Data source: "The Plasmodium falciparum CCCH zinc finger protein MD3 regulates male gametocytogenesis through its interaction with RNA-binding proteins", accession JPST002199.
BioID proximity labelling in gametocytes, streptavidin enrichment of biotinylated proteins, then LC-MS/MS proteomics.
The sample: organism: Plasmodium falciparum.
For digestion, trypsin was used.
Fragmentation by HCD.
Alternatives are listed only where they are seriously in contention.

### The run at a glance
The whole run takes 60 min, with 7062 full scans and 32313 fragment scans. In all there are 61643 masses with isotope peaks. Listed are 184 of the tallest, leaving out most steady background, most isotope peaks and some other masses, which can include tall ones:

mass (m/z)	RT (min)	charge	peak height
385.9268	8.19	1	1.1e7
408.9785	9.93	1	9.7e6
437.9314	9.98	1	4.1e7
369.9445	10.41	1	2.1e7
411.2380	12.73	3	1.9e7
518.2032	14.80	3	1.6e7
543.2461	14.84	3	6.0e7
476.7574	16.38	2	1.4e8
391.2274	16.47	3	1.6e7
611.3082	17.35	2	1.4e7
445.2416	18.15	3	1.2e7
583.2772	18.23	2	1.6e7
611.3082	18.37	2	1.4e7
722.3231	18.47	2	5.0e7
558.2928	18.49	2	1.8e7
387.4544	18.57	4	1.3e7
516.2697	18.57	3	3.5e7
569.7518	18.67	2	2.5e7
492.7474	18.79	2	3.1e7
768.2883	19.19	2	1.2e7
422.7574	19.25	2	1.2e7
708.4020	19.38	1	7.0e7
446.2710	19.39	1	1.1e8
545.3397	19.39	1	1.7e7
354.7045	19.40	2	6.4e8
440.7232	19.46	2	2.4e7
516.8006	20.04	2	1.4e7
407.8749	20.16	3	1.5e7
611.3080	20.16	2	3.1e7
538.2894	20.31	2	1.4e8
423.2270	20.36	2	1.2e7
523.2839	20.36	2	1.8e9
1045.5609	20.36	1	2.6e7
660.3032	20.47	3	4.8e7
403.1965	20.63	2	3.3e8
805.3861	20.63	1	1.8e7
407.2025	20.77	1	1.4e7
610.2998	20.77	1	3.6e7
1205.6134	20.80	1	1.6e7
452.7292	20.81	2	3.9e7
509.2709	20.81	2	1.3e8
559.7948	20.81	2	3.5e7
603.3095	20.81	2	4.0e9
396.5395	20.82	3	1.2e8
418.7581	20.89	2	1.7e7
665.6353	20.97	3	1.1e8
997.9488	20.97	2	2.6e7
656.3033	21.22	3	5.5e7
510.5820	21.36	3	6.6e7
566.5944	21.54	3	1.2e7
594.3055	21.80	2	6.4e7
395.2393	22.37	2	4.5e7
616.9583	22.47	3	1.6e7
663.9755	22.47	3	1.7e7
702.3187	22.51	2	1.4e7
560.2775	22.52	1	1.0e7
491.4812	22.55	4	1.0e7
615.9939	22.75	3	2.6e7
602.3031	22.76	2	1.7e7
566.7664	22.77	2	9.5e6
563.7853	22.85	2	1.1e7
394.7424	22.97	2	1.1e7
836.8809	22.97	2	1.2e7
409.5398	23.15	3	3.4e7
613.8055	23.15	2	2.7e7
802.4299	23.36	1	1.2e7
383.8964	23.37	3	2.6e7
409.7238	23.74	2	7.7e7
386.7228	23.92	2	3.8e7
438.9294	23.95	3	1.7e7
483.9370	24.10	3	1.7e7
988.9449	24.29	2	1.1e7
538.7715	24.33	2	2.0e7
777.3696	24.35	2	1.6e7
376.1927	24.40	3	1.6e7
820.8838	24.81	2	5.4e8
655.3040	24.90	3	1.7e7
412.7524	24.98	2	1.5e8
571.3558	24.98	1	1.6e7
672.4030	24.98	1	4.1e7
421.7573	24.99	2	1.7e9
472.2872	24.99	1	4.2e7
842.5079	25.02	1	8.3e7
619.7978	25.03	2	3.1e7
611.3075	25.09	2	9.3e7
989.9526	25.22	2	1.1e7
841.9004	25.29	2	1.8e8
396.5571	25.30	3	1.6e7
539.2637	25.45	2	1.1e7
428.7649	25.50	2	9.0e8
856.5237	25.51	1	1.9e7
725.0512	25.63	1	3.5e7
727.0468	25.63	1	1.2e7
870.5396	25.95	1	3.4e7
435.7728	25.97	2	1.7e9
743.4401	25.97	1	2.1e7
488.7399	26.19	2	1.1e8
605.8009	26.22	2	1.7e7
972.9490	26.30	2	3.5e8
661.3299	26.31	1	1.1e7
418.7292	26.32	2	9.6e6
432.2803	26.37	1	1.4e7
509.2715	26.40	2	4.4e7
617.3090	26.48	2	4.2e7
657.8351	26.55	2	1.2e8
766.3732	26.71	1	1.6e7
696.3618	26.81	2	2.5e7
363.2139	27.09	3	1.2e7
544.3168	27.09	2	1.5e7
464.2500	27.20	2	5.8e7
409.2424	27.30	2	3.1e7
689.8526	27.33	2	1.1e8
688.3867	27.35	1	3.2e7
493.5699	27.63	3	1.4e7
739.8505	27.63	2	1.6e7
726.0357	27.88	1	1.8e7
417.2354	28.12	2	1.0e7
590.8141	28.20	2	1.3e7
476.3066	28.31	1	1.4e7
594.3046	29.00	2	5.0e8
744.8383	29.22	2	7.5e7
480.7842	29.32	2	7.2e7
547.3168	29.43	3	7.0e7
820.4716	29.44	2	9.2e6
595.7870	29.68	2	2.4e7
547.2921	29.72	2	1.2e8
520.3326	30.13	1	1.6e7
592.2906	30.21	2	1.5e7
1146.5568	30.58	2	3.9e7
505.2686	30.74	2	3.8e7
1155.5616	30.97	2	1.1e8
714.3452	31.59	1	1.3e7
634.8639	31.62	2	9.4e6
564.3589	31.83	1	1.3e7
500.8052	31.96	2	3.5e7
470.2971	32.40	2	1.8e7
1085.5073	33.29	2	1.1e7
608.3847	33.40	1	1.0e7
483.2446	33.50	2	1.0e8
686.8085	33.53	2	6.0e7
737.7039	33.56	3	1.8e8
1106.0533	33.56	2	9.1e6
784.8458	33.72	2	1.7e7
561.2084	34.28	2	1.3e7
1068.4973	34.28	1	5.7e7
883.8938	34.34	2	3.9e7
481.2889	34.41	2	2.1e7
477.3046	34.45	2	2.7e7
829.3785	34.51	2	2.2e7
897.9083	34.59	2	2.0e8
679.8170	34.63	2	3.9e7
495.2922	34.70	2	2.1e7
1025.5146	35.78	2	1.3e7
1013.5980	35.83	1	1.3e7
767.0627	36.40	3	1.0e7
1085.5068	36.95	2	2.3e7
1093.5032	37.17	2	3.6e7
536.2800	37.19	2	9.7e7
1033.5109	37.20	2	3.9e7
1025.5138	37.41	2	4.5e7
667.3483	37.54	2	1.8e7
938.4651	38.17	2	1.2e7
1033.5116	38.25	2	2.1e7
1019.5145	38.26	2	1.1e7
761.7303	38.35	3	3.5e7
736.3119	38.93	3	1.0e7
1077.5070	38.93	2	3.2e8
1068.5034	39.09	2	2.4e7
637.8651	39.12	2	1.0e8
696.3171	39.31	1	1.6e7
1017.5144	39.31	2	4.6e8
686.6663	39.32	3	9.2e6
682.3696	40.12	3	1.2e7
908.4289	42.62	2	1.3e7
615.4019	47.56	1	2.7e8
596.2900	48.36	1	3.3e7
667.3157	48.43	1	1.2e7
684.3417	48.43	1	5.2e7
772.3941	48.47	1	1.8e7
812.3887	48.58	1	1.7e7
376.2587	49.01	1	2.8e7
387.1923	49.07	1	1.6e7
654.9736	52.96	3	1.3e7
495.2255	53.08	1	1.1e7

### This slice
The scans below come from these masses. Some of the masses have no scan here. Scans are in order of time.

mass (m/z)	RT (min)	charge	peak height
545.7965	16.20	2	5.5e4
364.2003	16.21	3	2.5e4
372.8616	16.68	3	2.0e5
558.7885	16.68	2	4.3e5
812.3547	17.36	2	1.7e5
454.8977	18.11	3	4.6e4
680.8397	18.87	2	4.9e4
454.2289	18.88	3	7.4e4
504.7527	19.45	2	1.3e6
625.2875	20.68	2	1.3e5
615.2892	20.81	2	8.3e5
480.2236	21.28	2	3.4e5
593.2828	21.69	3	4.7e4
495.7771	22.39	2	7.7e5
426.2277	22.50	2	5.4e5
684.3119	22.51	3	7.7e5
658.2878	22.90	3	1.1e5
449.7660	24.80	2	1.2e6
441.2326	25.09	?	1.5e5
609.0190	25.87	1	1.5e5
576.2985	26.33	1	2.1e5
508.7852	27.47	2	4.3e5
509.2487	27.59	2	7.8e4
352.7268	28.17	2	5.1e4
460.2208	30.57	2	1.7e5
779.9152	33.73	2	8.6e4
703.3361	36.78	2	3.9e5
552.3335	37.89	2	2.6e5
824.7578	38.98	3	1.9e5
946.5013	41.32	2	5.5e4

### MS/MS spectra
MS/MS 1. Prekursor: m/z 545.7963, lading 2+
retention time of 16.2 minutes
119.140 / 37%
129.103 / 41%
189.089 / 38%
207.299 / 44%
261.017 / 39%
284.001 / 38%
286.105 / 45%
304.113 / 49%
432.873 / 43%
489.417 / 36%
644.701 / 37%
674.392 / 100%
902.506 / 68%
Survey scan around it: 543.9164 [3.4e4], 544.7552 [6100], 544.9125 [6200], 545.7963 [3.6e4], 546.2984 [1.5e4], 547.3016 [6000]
Match: STDISGINKR
Confidence: probable, 90%
Annotated peaks: 189.089 [b2]; 286.105 [b3-H2O]; 304.113 [b3]; 674.392 [y6]; 902.506 [y8]

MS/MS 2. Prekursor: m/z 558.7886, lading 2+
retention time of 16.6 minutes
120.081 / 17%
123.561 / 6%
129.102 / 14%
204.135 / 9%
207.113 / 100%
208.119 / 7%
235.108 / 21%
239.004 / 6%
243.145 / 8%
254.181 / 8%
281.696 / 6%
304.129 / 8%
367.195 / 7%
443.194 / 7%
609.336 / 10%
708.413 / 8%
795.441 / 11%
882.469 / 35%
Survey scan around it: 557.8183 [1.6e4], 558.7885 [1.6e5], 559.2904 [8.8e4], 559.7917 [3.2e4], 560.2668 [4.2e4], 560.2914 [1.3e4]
Match: SFSSVNKYGK
Confidence: confident, 99%
Annotated peaks: 120.081 [imm. F]; 129.102 [y1-H2O]; 204.135 [y2]; 207.113 [a2]; 235.108 [b2]; 243.145 [int. NK]; 304.129 [b3-H2O]; 367.195 [y3]; 609.336 [y5]; 708.413 [y6]; 795.441 [y7]; 882.469 [y8]

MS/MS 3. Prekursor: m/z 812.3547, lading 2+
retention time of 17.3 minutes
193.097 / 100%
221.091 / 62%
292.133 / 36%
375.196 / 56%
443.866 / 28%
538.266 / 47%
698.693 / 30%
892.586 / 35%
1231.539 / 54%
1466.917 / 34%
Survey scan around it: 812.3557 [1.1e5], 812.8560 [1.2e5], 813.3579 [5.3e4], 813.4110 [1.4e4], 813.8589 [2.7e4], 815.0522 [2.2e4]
Match: GYATTNSNNYYNNK
Confidence: probable, 90%
Annotated peaks: 193.097 [a2]; 221.091 [b2]; 292.133 [b3]; 375.196 [y3]; 538.266 [y4]; 1231.539 [y10]

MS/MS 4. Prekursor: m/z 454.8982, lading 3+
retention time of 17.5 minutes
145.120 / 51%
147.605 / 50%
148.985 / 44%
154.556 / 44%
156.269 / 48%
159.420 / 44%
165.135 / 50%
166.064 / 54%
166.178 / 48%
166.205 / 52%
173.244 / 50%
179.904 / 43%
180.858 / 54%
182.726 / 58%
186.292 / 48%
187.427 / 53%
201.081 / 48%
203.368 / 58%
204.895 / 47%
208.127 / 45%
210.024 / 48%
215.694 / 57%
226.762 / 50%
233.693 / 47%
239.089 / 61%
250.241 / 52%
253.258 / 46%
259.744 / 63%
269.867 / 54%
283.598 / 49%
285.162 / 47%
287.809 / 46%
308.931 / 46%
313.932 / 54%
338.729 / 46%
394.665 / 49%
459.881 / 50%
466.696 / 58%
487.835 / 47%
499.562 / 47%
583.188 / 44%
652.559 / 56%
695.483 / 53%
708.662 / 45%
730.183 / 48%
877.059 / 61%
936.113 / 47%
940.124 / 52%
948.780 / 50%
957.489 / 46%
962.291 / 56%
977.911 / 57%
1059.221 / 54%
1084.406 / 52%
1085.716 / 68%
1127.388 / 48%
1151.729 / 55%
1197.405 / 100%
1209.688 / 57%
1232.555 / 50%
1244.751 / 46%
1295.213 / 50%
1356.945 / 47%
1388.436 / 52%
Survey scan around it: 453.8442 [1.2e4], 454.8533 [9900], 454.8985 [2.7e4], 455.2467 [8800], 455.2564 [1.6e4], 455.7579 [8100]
Match: none found

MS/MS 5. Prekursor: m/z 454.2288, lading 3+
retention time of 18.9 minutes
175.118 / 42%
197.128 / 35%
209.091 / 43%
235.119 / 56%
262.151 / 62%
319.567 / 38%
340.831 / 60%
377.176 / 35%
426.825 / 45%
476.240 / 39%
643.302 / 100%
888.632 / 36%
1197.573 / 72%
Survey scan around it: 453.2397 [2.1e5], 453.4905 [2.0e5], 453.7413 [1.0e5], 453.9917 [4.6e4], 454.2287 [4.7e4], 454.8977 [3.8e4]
Match: VREEEIEVDSR
Confidence: probable, 95%
Annotated peaks: 175.118 [y1]; 262.151 [y2]; 377.176 [y3]; 476.240 [y4]; 643.302 [b5]

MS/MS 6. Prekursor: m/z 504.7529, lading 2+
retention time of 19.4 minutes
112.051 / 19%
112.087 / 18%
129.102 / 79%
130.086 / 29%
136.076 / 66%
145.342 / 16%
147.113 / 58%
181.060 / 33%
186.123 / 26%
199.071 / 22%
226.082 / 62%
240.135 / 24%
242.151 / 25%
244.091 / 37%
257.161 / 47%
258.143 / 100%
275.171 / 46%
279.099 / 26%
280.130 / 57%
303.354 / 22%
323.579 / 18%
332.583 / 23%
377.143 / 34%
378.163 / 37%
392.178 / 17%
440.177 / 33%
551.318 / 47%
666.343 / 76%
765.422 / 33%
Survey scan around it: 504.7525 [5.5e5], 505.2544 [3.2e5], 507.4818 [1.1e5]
Match: ENVDYIQK
Confidence: confident, 99%
Annotated peaks: 129.102 [y1-H2O]; 130.086 [y1-NH3]; 136.076 [imm. Y]; 147.113 [y1]; 226.082 [b2-H2O]; 242.151 [int. IQ]; 244.091 [b2]; 257.161 [y2-H2O]; 258.143 [y2-NH3]; 275.171 [y2]; 279.099 [int. DY]; 378.163 [int. VDY]; 392.178 [int. DYI]; 440.177 [b4-H2O]; 551.318 [y4]; 666.343 [y5]; 765.422 [y6]

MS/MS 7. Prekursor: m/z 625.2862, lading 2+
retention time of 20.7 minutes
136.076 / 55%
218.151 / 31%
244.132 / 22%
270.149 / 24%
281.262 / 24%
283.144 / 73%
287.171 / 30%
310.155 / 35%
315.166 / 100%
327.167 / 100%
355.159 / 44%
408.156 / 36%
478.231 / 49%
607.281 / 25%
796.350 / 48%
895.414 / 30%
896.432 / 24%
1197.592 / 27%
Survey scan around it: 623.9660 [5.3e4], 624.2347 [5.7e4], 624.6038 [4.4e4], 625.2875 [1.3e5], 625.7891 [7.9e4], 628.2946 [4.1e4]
Match: not identified

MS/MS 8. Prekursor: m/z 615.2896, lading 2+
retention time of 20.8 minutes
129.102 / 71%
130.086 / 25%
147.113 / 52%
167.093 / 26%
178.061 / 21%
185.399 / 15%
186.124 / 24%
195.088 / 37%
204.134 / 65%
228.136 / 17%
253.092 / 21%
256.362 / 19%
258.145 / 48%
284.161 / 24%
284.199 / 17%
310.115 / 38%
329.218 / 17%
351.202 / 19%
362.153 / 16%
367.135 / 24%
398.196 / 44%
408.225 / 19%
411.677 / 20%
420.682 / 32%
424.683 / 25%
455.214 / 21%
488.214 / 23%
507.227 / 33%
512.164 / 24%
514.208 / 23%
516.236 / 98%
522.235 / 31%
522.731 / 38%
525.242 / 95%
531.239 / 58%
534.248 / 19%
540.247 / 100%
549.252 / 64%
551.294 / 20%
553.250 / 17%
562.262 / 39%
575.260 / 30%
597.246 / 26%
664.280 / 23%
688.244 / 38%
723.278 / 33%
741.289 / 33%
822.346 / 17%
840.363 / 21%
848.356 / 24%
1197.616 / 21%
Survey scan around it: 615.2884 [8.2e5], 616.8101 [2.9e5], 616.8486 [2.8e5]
Match: unassigned

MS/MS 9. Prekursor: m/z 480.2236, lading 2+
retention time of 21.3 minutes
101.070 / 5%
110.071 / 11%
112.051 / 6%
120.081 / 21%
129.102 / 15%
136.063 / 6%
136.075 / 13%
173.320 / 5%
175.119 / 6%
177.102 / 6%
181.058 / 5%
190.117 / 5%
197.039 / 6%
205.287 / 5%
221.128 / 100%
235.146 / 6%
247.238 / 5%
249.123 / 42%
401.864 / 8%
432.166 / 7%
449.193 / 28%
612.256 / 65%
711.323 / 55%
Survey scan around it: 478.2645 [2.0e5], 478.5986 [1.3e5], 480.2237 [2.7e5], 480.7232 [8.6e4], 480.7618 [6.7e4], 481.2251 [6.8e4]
Match: TFVYGGC[Carbamidomethyl]R
Confidence: confident, 99%
Annotated peaks: 120.081 [imm. F]; 136.075 [imm. Y]; 175.119 [y1]; 221.128 [a2]; 249.123 [b2]; 432.166 [y4-NH3]; 449.193 [y4]; 612.256 [y5]; 711.323 [y6]

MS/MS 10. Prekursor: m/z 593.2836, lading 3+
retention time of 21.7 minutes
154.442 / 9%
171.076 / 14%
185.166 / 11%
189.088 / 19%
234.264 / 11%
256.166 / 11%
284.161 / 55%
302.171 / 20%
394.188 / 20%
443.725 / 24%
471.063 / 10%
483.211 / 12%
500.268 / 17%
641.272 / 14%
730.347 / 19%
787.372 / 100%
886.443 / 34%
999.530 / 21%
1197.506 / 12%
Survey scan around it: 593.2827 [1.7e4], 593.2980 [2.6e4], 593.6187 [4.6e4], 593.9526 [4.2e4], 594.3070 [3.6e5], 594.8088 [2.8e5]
Match: C[Carbamidomethyl]QGAAVVTVQFEGM[Oxidation]HK
Confidence: possible, 40%
Annotated peaks: 787.372 [b8]; 886.443 [b9]

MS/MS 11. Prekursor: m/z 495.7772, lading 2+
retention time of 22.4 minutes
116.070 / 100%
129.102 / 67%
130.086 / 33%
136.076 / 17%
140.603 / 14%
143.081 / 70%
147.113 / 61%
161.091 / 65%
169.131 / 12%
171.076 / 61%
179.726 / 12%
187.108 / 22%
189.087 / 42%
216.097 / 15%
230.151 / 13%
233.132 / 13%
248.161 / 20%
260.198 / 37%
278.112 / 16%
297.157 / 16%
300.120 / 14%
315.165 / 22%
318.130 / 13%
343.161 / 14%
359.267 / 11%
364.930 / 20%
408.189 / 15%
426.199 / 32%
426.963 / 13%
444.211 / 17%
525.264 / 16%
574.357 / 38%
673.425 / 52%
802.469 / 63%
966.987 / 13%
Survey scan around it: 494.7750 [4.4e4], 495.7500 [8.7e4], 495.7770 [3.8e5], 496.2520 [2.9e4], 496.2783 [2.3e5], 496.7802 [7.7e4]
Match: STEVNTVLK
Confidence: confident, 99%
Annotated peaks: 129.102 [y1-H2O]; 130.086 [y1-NH3]; 147.113 [y1]; 161.091 [a2]; 171.076 [b2-H2O]; 189.087 [b2]; 216.097 [int. NT]; 260.198 [y2]; 297.157 [int. VNT-H2O]; 300.120 [b3-H2O]; 315.165 [int. VNT]; 318.130 [b3]; 343.161 [int. EVN]; 359.267 [y3]; 444.211 [int. TEVN]; 574.357 [y5]; 673.425 [y6]; 802.469 [y7]

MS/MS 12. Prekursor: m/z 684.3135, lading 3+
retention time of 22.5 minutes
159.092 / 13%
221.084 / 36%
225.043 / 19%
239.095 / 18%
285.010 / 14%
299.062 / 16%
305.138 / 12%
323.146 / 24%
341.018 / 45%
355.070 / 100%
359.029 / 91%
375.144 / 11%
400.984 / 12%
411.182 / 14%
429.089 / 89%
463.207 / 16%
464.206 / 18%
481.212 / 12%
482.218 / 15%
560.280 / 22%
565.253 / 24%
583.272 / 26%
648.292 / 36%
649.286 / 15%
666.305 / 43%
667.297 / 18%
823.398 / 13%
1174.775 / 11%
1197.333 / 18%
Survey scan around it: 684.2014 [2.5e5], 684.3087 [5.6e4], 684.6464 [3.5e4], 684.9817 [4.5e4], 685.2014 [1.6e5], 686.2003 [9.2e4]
Match: unassigned

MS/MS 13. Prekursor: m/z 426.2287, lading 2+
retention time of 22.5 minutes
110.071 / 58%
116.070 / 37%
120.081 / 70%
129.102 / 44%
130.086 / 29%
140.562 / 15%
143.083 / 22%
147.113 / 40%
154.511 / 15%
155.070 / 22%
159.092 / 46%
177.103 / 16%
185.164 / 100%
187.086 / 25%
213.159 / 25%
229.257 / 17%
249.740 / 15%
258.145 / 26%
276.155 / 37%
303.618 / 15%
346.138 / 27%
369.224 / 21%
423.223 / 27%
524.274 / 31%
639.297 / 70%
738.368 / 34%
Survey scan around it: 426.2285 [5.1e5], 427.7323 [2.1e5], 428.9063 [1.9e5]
Match: LVDTFEK
Confidence: confident, 99%
Annotated peaks: 120.081 [imm. F]; 129.102 [y1-H2O]; 130.086 [y1-NH3]; 147.113 [y1]; 185.164 [a2]; 213.159 [b2]; 258.145 [y2-H2O]; 276.155 [y2]; 423.223 [y3]; 524.274 [y4]; 639.297 [y5]; 738.368 [y6]

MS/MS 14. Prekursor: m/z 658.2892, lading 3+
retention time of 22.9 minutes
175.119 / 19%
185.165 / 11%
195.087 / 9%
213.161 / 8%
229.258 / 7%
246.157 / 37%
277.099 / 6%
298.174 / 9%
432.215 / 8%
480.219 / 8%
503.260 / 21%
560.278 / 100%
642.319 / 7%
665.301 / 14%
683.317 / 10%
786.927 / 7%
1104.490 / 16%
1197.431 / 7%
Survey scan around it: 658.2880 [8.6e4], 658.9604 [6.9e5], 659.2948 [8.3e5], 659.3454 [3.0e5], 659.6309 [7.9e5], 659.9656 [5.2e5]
Match: no reliable match

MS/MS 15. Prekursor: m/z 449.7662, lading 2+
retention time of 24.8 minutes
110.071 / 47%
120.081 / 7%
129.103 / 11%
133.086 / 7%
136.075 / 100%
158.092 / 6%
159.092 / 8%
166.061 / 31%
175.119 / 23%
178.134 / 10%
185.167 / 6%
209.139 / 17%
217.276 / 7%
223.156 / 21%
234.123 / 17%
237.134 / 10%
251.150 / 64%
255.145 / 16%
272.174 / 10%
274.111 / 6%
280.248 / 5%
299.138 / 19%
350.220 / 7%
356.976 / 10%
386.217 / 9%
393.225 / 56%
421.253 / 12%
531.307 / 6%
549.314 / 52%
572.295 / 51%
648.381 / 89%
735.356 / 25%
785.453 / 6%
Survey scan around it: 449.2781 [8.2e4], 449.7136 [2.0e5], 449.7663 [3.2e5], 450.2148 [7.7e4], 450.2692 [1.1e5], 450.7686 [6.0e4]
Match: LHVQFVR
Confidence: confident, 99%
Annotated peaks: 110.071 [imm. H]; 120.081 [imm. F]; 158.092 [y1-NH3]; 175.119 [y1]; 209.139 [int. HV-CO]; 223.156 [a2]; 237.134 [int. HV]; 251.150 [b2]; 350.220 [b3]; 393.225 [y6 2+]; 421.253 [y3]; 531.307 [y4-H2O]; 549.314 [y4]; 648.381 [y5]; 785.453 [y6]

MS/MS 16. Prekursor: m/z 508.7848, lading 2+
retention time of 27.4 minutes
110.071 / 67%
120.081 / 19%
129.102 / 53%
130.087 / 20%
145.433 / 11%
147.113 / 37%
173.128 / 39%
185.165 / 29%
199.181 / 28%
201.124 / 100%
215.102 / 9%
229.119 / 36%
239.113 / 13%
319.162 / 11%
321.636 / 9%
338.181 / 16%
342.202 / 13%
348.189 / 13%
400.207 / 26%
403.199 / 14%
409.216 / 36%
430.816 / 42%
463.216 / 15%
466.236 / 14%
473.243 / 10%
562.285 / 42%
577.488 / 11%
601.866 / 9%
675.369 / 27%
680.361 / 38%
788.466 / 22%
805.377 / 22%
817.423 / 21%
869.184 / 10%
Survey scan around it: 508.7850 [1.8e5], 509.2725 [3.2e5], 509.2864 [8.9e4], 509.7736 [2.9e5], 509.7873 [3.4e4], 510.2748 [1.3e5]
Match: DIIIVDSNK
Confidence: confident, 98%
Annotated peaks: 129.102 [y1-H2O]; 130.087 [y1-NH3]; 147.113 [y1]; 201.124 [a2]; 229.119 [b2]; 342.202 [b3]; 348.189 [y3]; 463.216 [y4]; 562.285 [y5]; 675.369 [y6]

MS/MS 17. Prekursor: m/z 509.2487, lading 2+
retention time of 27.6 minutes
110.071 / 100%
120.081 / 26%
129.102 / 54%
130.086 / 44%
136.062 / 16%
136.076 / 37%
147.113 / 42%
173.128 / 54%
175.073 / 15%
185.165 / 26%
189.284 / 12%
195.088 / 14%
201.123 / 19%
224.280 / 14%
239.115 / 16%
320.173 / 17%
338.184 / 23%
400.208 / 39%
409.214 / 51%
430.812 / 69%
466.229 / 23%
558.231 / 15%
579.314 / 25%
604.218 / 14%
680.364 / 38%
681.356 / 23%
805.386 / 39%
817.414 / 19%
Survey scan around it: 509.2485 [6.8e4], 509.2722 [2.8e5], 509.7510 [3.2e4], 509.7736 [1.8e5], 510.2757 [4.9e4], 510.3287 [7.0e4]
Match: none found

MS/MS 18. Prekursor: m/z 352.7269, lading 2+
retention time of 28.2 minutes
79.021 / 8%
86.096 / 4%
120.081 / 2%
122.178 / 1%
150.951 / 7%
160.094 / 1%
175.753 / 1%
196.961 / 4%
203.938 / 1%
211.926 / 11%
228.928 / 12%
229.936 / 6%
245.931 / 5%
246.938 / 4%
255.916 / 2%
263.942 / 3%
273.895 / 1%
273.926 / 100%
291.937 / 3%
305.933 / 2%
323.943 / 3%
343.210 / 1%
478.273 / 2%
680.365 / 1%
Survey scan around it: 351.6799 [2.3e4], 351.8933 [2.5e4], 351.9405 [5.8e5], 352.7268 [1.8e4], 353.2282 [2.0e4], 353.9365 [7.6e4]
Match: no confident match

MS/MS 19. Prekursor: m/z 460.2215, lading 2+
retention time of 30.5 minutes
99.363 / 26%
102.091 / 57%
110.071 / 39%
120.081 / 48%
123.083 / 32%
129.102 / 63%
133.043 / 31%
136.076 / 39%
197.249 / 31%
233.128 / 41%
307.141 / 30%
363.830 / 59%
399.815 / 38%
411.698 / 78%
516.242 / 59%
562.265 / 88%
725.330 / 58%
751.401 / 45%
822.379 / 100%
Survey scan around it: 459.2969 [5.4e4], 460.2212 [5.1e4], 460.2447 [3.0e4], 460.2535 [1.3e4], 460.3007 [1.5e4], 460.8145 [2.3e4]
Match: PPYTGPC[Carbamidomethyl]K
Confidence: confident, 99%
Annotated peaks: 129.102 [y1-H2O]; 133.043 [imm. C(cam)]; 136.076 [imm. Y]; 307.141 [y2]; 411.698 [y7 2+]; 516.242 [b5]; 562.265 [y5]; 725.330 [y6]; 822.379 [y7]

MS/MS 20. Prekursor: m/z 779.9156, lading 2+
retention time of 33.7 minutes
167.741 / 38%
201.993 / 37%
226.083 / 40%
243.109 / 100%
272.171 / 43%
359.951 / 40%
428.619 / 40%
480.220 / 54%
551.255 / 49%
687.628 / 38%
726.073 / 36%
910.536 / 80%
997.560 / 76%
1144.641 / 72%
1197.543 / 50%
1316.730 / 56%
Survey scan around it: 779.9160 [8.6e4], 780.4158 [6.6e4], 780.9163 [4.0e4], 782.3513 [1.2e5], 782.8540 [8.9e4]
Match: NQATFSPIVTVEPR
Confidence: probable, 90%
Annotated peaks: 226.083 [b2-NH3]; 243.109 [b2]; 272.171 [y2]; 910.536 [y8]; 997.560 [y9]; 1144.641 [y10]; 1316.730 [y12]

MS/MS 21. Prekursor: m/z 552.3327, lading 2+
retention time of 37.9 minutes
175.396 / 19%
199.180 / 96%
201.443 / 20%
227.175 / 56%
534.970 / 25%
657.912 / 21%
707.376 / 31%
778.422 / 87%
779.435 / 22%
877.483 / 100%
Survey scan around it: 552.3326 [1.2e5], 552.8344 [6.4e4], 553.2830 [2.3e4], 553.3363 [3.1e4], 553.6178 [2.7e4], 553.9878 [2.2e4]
Match: ILVATNLFGR
Confidence: probable, 85%
Annotated peaks: 199.180 [a2]; 227.175 [b2]; 707.376 [y6]; 778.422 [y7]; 877.483 [y8]

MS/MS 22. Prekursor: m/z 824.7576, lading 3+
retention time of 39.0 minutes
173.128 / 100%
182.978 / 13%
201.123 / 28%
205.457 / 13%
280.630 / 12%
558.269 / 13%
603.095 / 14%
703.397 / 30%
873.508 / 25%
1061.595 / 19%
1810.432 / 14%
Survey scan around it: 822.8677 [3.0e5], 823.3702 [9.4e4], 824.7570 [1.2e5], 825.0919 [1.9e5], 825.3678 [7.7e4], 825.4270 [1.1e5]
Match: TVEEVLGHFGVNESTGLSLEQVK
Confidence: possible, 60%
Annotated peaks: 173.128 [a2]; 201.123 [b2]; 558.269 [b5]; 703.397 [y6]; 873.508 [y8]; 1061.595 [y10]

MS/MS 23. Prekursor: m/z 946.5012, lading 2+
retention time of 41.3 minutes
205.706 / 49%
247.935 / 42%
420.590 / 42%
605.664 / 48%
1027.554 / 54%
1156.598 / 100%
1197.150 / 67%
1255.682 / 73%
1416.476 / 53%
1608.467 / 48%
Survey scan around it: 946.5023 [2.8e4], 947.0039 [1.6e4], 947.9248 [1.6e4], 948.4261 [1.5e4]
Match: AFTGFIVEADTPGIQIGR
Confidence: possible, 60%
Annotated peaks: 1027.554 [y10]; 1156.598 [y11]; 1255.682 [y12]

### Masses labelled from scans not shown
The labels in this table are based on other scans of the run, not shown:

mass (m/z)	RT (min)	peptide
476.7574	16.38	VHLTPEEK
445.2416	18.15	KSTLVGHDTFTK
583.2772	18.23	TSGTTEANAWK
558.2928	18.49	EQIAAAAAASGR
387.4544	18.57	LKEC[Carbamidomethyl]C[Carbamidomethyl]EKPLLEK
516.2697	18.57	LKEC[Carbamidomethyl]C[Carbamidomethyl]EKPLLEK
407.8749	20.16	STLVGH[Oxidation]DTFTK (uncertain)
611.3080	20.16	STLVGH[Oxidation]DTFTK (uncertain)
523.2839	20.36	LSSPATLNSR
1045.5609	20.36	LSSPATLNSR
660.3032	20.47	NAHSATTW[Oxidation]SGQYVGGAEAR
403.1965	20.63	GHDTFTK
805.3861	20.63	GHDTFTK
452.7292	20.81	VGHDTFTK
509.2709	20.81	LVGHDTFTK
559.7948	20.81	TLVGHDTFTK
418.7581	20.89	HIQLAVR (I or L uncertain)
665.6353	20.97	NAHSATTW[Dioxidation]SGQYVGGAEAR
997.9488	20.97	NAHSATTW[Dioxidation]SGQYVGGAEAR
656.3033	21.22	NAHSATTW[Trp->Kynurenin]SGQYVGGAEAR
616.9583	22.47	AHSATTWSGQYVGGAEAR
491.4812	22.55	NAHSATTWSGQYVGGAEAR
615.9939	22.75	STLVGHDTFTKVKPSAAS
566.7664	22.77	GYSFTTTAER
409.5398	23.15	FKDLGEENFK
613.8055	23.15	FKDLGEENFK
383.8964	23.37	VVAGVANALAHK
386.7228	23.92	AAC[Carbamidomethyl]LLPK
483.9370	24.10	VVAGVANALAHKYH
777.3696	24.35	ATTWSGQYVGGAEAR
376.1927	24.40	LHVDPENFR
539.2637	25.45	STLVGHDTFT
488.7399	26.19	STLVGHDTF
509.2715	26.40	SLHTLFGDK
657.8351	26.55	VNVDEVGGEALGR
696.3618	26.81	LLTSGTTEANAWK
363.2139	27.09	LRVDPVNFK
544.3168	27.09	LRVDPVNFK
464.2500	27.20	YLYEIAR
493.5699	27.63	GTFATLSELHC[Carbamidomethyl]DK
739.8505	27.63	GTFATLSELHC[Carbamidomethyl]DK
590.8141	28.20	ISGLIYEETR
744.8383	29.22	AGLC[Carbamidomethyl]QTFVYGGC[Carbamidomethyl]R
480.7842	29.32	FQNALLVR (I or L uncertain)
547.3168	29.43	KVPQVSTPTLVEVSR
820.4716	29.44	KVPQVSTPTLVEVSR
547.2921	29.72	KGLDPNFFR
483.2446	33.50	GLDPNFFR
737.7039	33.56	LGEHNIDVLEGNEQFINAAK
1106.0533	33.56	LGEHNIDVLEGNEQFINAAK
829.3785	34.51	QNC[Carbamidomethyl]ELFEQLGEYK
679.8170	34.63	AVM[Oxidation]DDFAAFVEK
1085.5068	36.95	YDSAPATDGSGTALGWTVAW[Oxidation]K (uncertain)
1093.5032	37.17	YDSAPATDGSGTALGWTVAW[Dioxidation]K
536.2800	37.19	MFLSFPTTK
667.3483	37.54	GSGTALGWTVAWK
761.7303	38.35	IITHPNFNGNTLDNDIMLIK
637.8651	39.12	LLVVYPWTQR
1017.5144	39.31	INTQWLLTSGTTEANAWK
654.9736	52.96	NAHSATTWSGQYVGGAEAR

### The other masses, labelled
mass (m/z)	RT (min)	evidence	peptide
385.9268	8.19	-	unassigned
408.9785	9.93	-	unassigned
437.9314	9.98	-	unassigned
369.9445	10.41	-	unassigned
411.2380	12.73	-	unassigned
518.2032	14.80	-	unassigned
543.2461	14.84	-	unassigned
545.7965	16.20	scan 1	STDISGINKR
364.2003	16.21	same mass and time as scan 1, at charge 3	STDISGINKR
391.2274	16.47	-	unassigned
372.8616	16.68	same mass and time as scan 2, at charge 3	SFSSVNKYGK
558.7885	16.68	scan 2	SFSSVNKYGK
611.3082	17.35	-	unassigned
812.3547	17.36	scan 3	GYATTNSNNYYNNK
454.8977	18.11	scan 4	unassigned
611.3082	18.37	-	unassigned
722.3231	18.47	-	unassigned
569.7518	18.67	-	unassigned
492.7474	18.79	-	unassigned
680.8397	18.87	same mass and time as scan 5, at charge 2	VREEEIEVDSR
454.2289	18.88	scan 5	VREEEIEVDSR
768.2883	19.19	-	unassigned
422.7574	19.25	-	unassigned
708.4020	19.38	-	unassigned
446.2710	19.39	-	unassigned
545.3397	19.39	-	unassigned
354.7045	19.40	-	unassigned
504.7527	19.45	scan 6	ENVDYIQK
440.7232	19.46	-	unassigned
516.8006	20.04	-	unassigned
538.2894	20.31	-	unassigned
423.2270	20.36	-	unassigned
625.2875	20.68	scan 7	unassigned
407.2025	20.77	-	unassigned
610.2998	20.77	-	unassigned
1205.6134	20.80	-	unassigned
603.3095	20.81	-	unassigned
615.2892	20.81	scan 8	unassigned
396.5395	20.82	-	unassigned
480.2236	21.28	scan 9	TFVYGGC[Carbamidomethyl]R
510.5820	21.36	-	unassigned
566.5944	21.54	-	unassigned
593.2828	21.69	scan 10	C[Carbamidomethyl]QGAAVVTVQFEGM[Oxidation]HK (only a guess)
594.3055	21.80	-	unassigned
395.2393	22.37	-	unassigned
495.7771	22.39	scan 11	STEVNTVLK
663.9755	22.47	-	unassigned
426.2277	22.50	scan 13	LVDTFEK
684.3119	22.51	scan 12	unassigned
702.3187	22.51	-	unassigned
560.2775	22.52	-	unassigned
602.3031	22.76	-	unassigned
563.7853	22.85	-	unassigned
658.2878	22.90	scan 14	unassigned
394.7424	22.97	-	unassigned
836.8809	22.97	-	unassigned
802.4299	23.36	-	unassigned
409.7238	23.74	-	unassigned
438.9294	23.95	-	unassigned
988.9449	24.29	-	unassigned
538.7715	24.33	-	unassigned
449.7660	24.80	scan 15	LHVQFVR
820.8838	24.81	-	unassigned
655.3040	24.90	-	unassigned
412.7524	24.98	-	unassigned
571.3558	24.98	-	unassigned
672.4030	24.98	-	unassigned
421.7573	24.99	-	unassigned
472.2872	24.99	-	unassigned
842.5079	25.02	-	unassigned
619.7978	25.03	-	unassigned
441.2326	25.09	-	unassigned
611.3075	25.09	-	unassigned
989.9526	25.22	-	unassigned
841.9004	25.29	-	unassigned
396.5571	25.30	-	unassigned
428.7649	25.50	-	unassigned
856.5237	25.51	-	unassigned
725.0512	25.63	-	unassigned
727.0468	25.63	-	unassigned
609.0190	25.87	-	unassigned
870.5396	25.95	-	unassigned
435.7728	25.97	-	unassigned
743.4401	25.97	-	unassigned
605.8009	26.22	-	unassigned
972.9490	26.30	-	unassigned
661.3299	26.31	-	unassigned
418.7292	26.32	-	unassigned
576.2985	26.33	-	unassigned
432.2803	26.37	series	probably a PEG-type polymer or detergent, one of a series with steps of C2H4O
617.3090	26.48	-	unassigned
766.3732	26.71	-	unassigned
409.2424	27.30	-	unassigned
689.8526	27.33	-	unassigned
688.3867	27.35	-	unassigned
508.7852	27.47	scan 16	DIIIVDSNK
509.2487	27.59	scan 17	unassigned
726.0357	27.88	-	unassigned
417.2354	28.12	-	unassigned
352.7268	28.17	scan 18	unassigned
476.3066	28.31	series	probably a PEG-type polymer or detergent, one of a series with steps of C2H4O
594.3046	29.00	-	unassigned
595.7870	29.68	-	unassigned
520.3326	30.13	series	probably a PEG-type polymer or detergent, one of a series with steps of C2H4O
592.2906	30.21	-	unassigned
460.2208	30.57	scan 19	PPYTGPC[Carbamidomethyl]K
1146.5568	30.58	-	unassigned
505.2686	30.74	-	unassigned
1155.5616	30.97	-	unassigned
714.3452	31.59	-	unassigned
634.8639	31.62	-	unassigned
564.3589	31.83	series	probably a PEG-type polymer or detergent, one of a series with steps of C2H4O
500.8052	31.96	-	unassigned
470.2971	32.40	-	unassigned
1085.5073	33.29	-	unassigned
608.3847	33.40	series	probably a PEG-type polymer or detergent, one of a series with steps of C2H4O
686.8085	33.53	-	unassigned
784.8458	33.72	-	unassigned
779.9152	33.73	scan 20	NQATFSPIVTVEPR
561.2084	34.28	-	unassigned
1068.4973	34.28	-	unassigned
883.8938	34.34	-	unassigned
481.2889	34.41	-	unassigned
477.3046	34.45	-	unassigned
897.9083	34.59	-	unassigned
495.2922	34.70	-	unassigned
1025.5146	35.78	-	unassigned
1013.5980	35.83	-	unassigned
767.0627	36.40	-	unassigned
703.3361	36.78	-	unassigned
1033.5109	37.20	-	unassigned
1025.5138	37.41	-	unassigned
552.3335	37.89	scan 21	ILVATNLFGR
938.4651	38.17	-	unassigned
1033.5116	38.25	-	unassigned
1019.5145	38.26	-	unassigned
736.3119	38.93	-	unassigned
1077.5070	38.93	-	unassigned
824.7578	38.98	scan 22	TVEEVLGHFGVNESTGLSLEQVK (uncertain)
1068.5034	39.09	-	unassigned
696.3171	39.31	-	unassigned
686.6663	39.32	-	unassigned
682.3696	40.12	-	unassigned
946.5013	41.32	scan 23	AFTGFIVEADTPGIQIGR (uncertain)
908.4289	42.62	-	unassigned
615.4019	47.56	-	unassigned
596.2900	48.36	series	probably a PEG-type polymer or detergent, one of a series with steps of C2H4O
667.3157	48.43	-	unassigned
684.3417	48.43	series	probably a PEG-type polymer or detergent, one of a series with steps of C2H4O
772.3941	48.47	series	probably a PEG-type polymer or detergent, one of a series with steps of C2H4O
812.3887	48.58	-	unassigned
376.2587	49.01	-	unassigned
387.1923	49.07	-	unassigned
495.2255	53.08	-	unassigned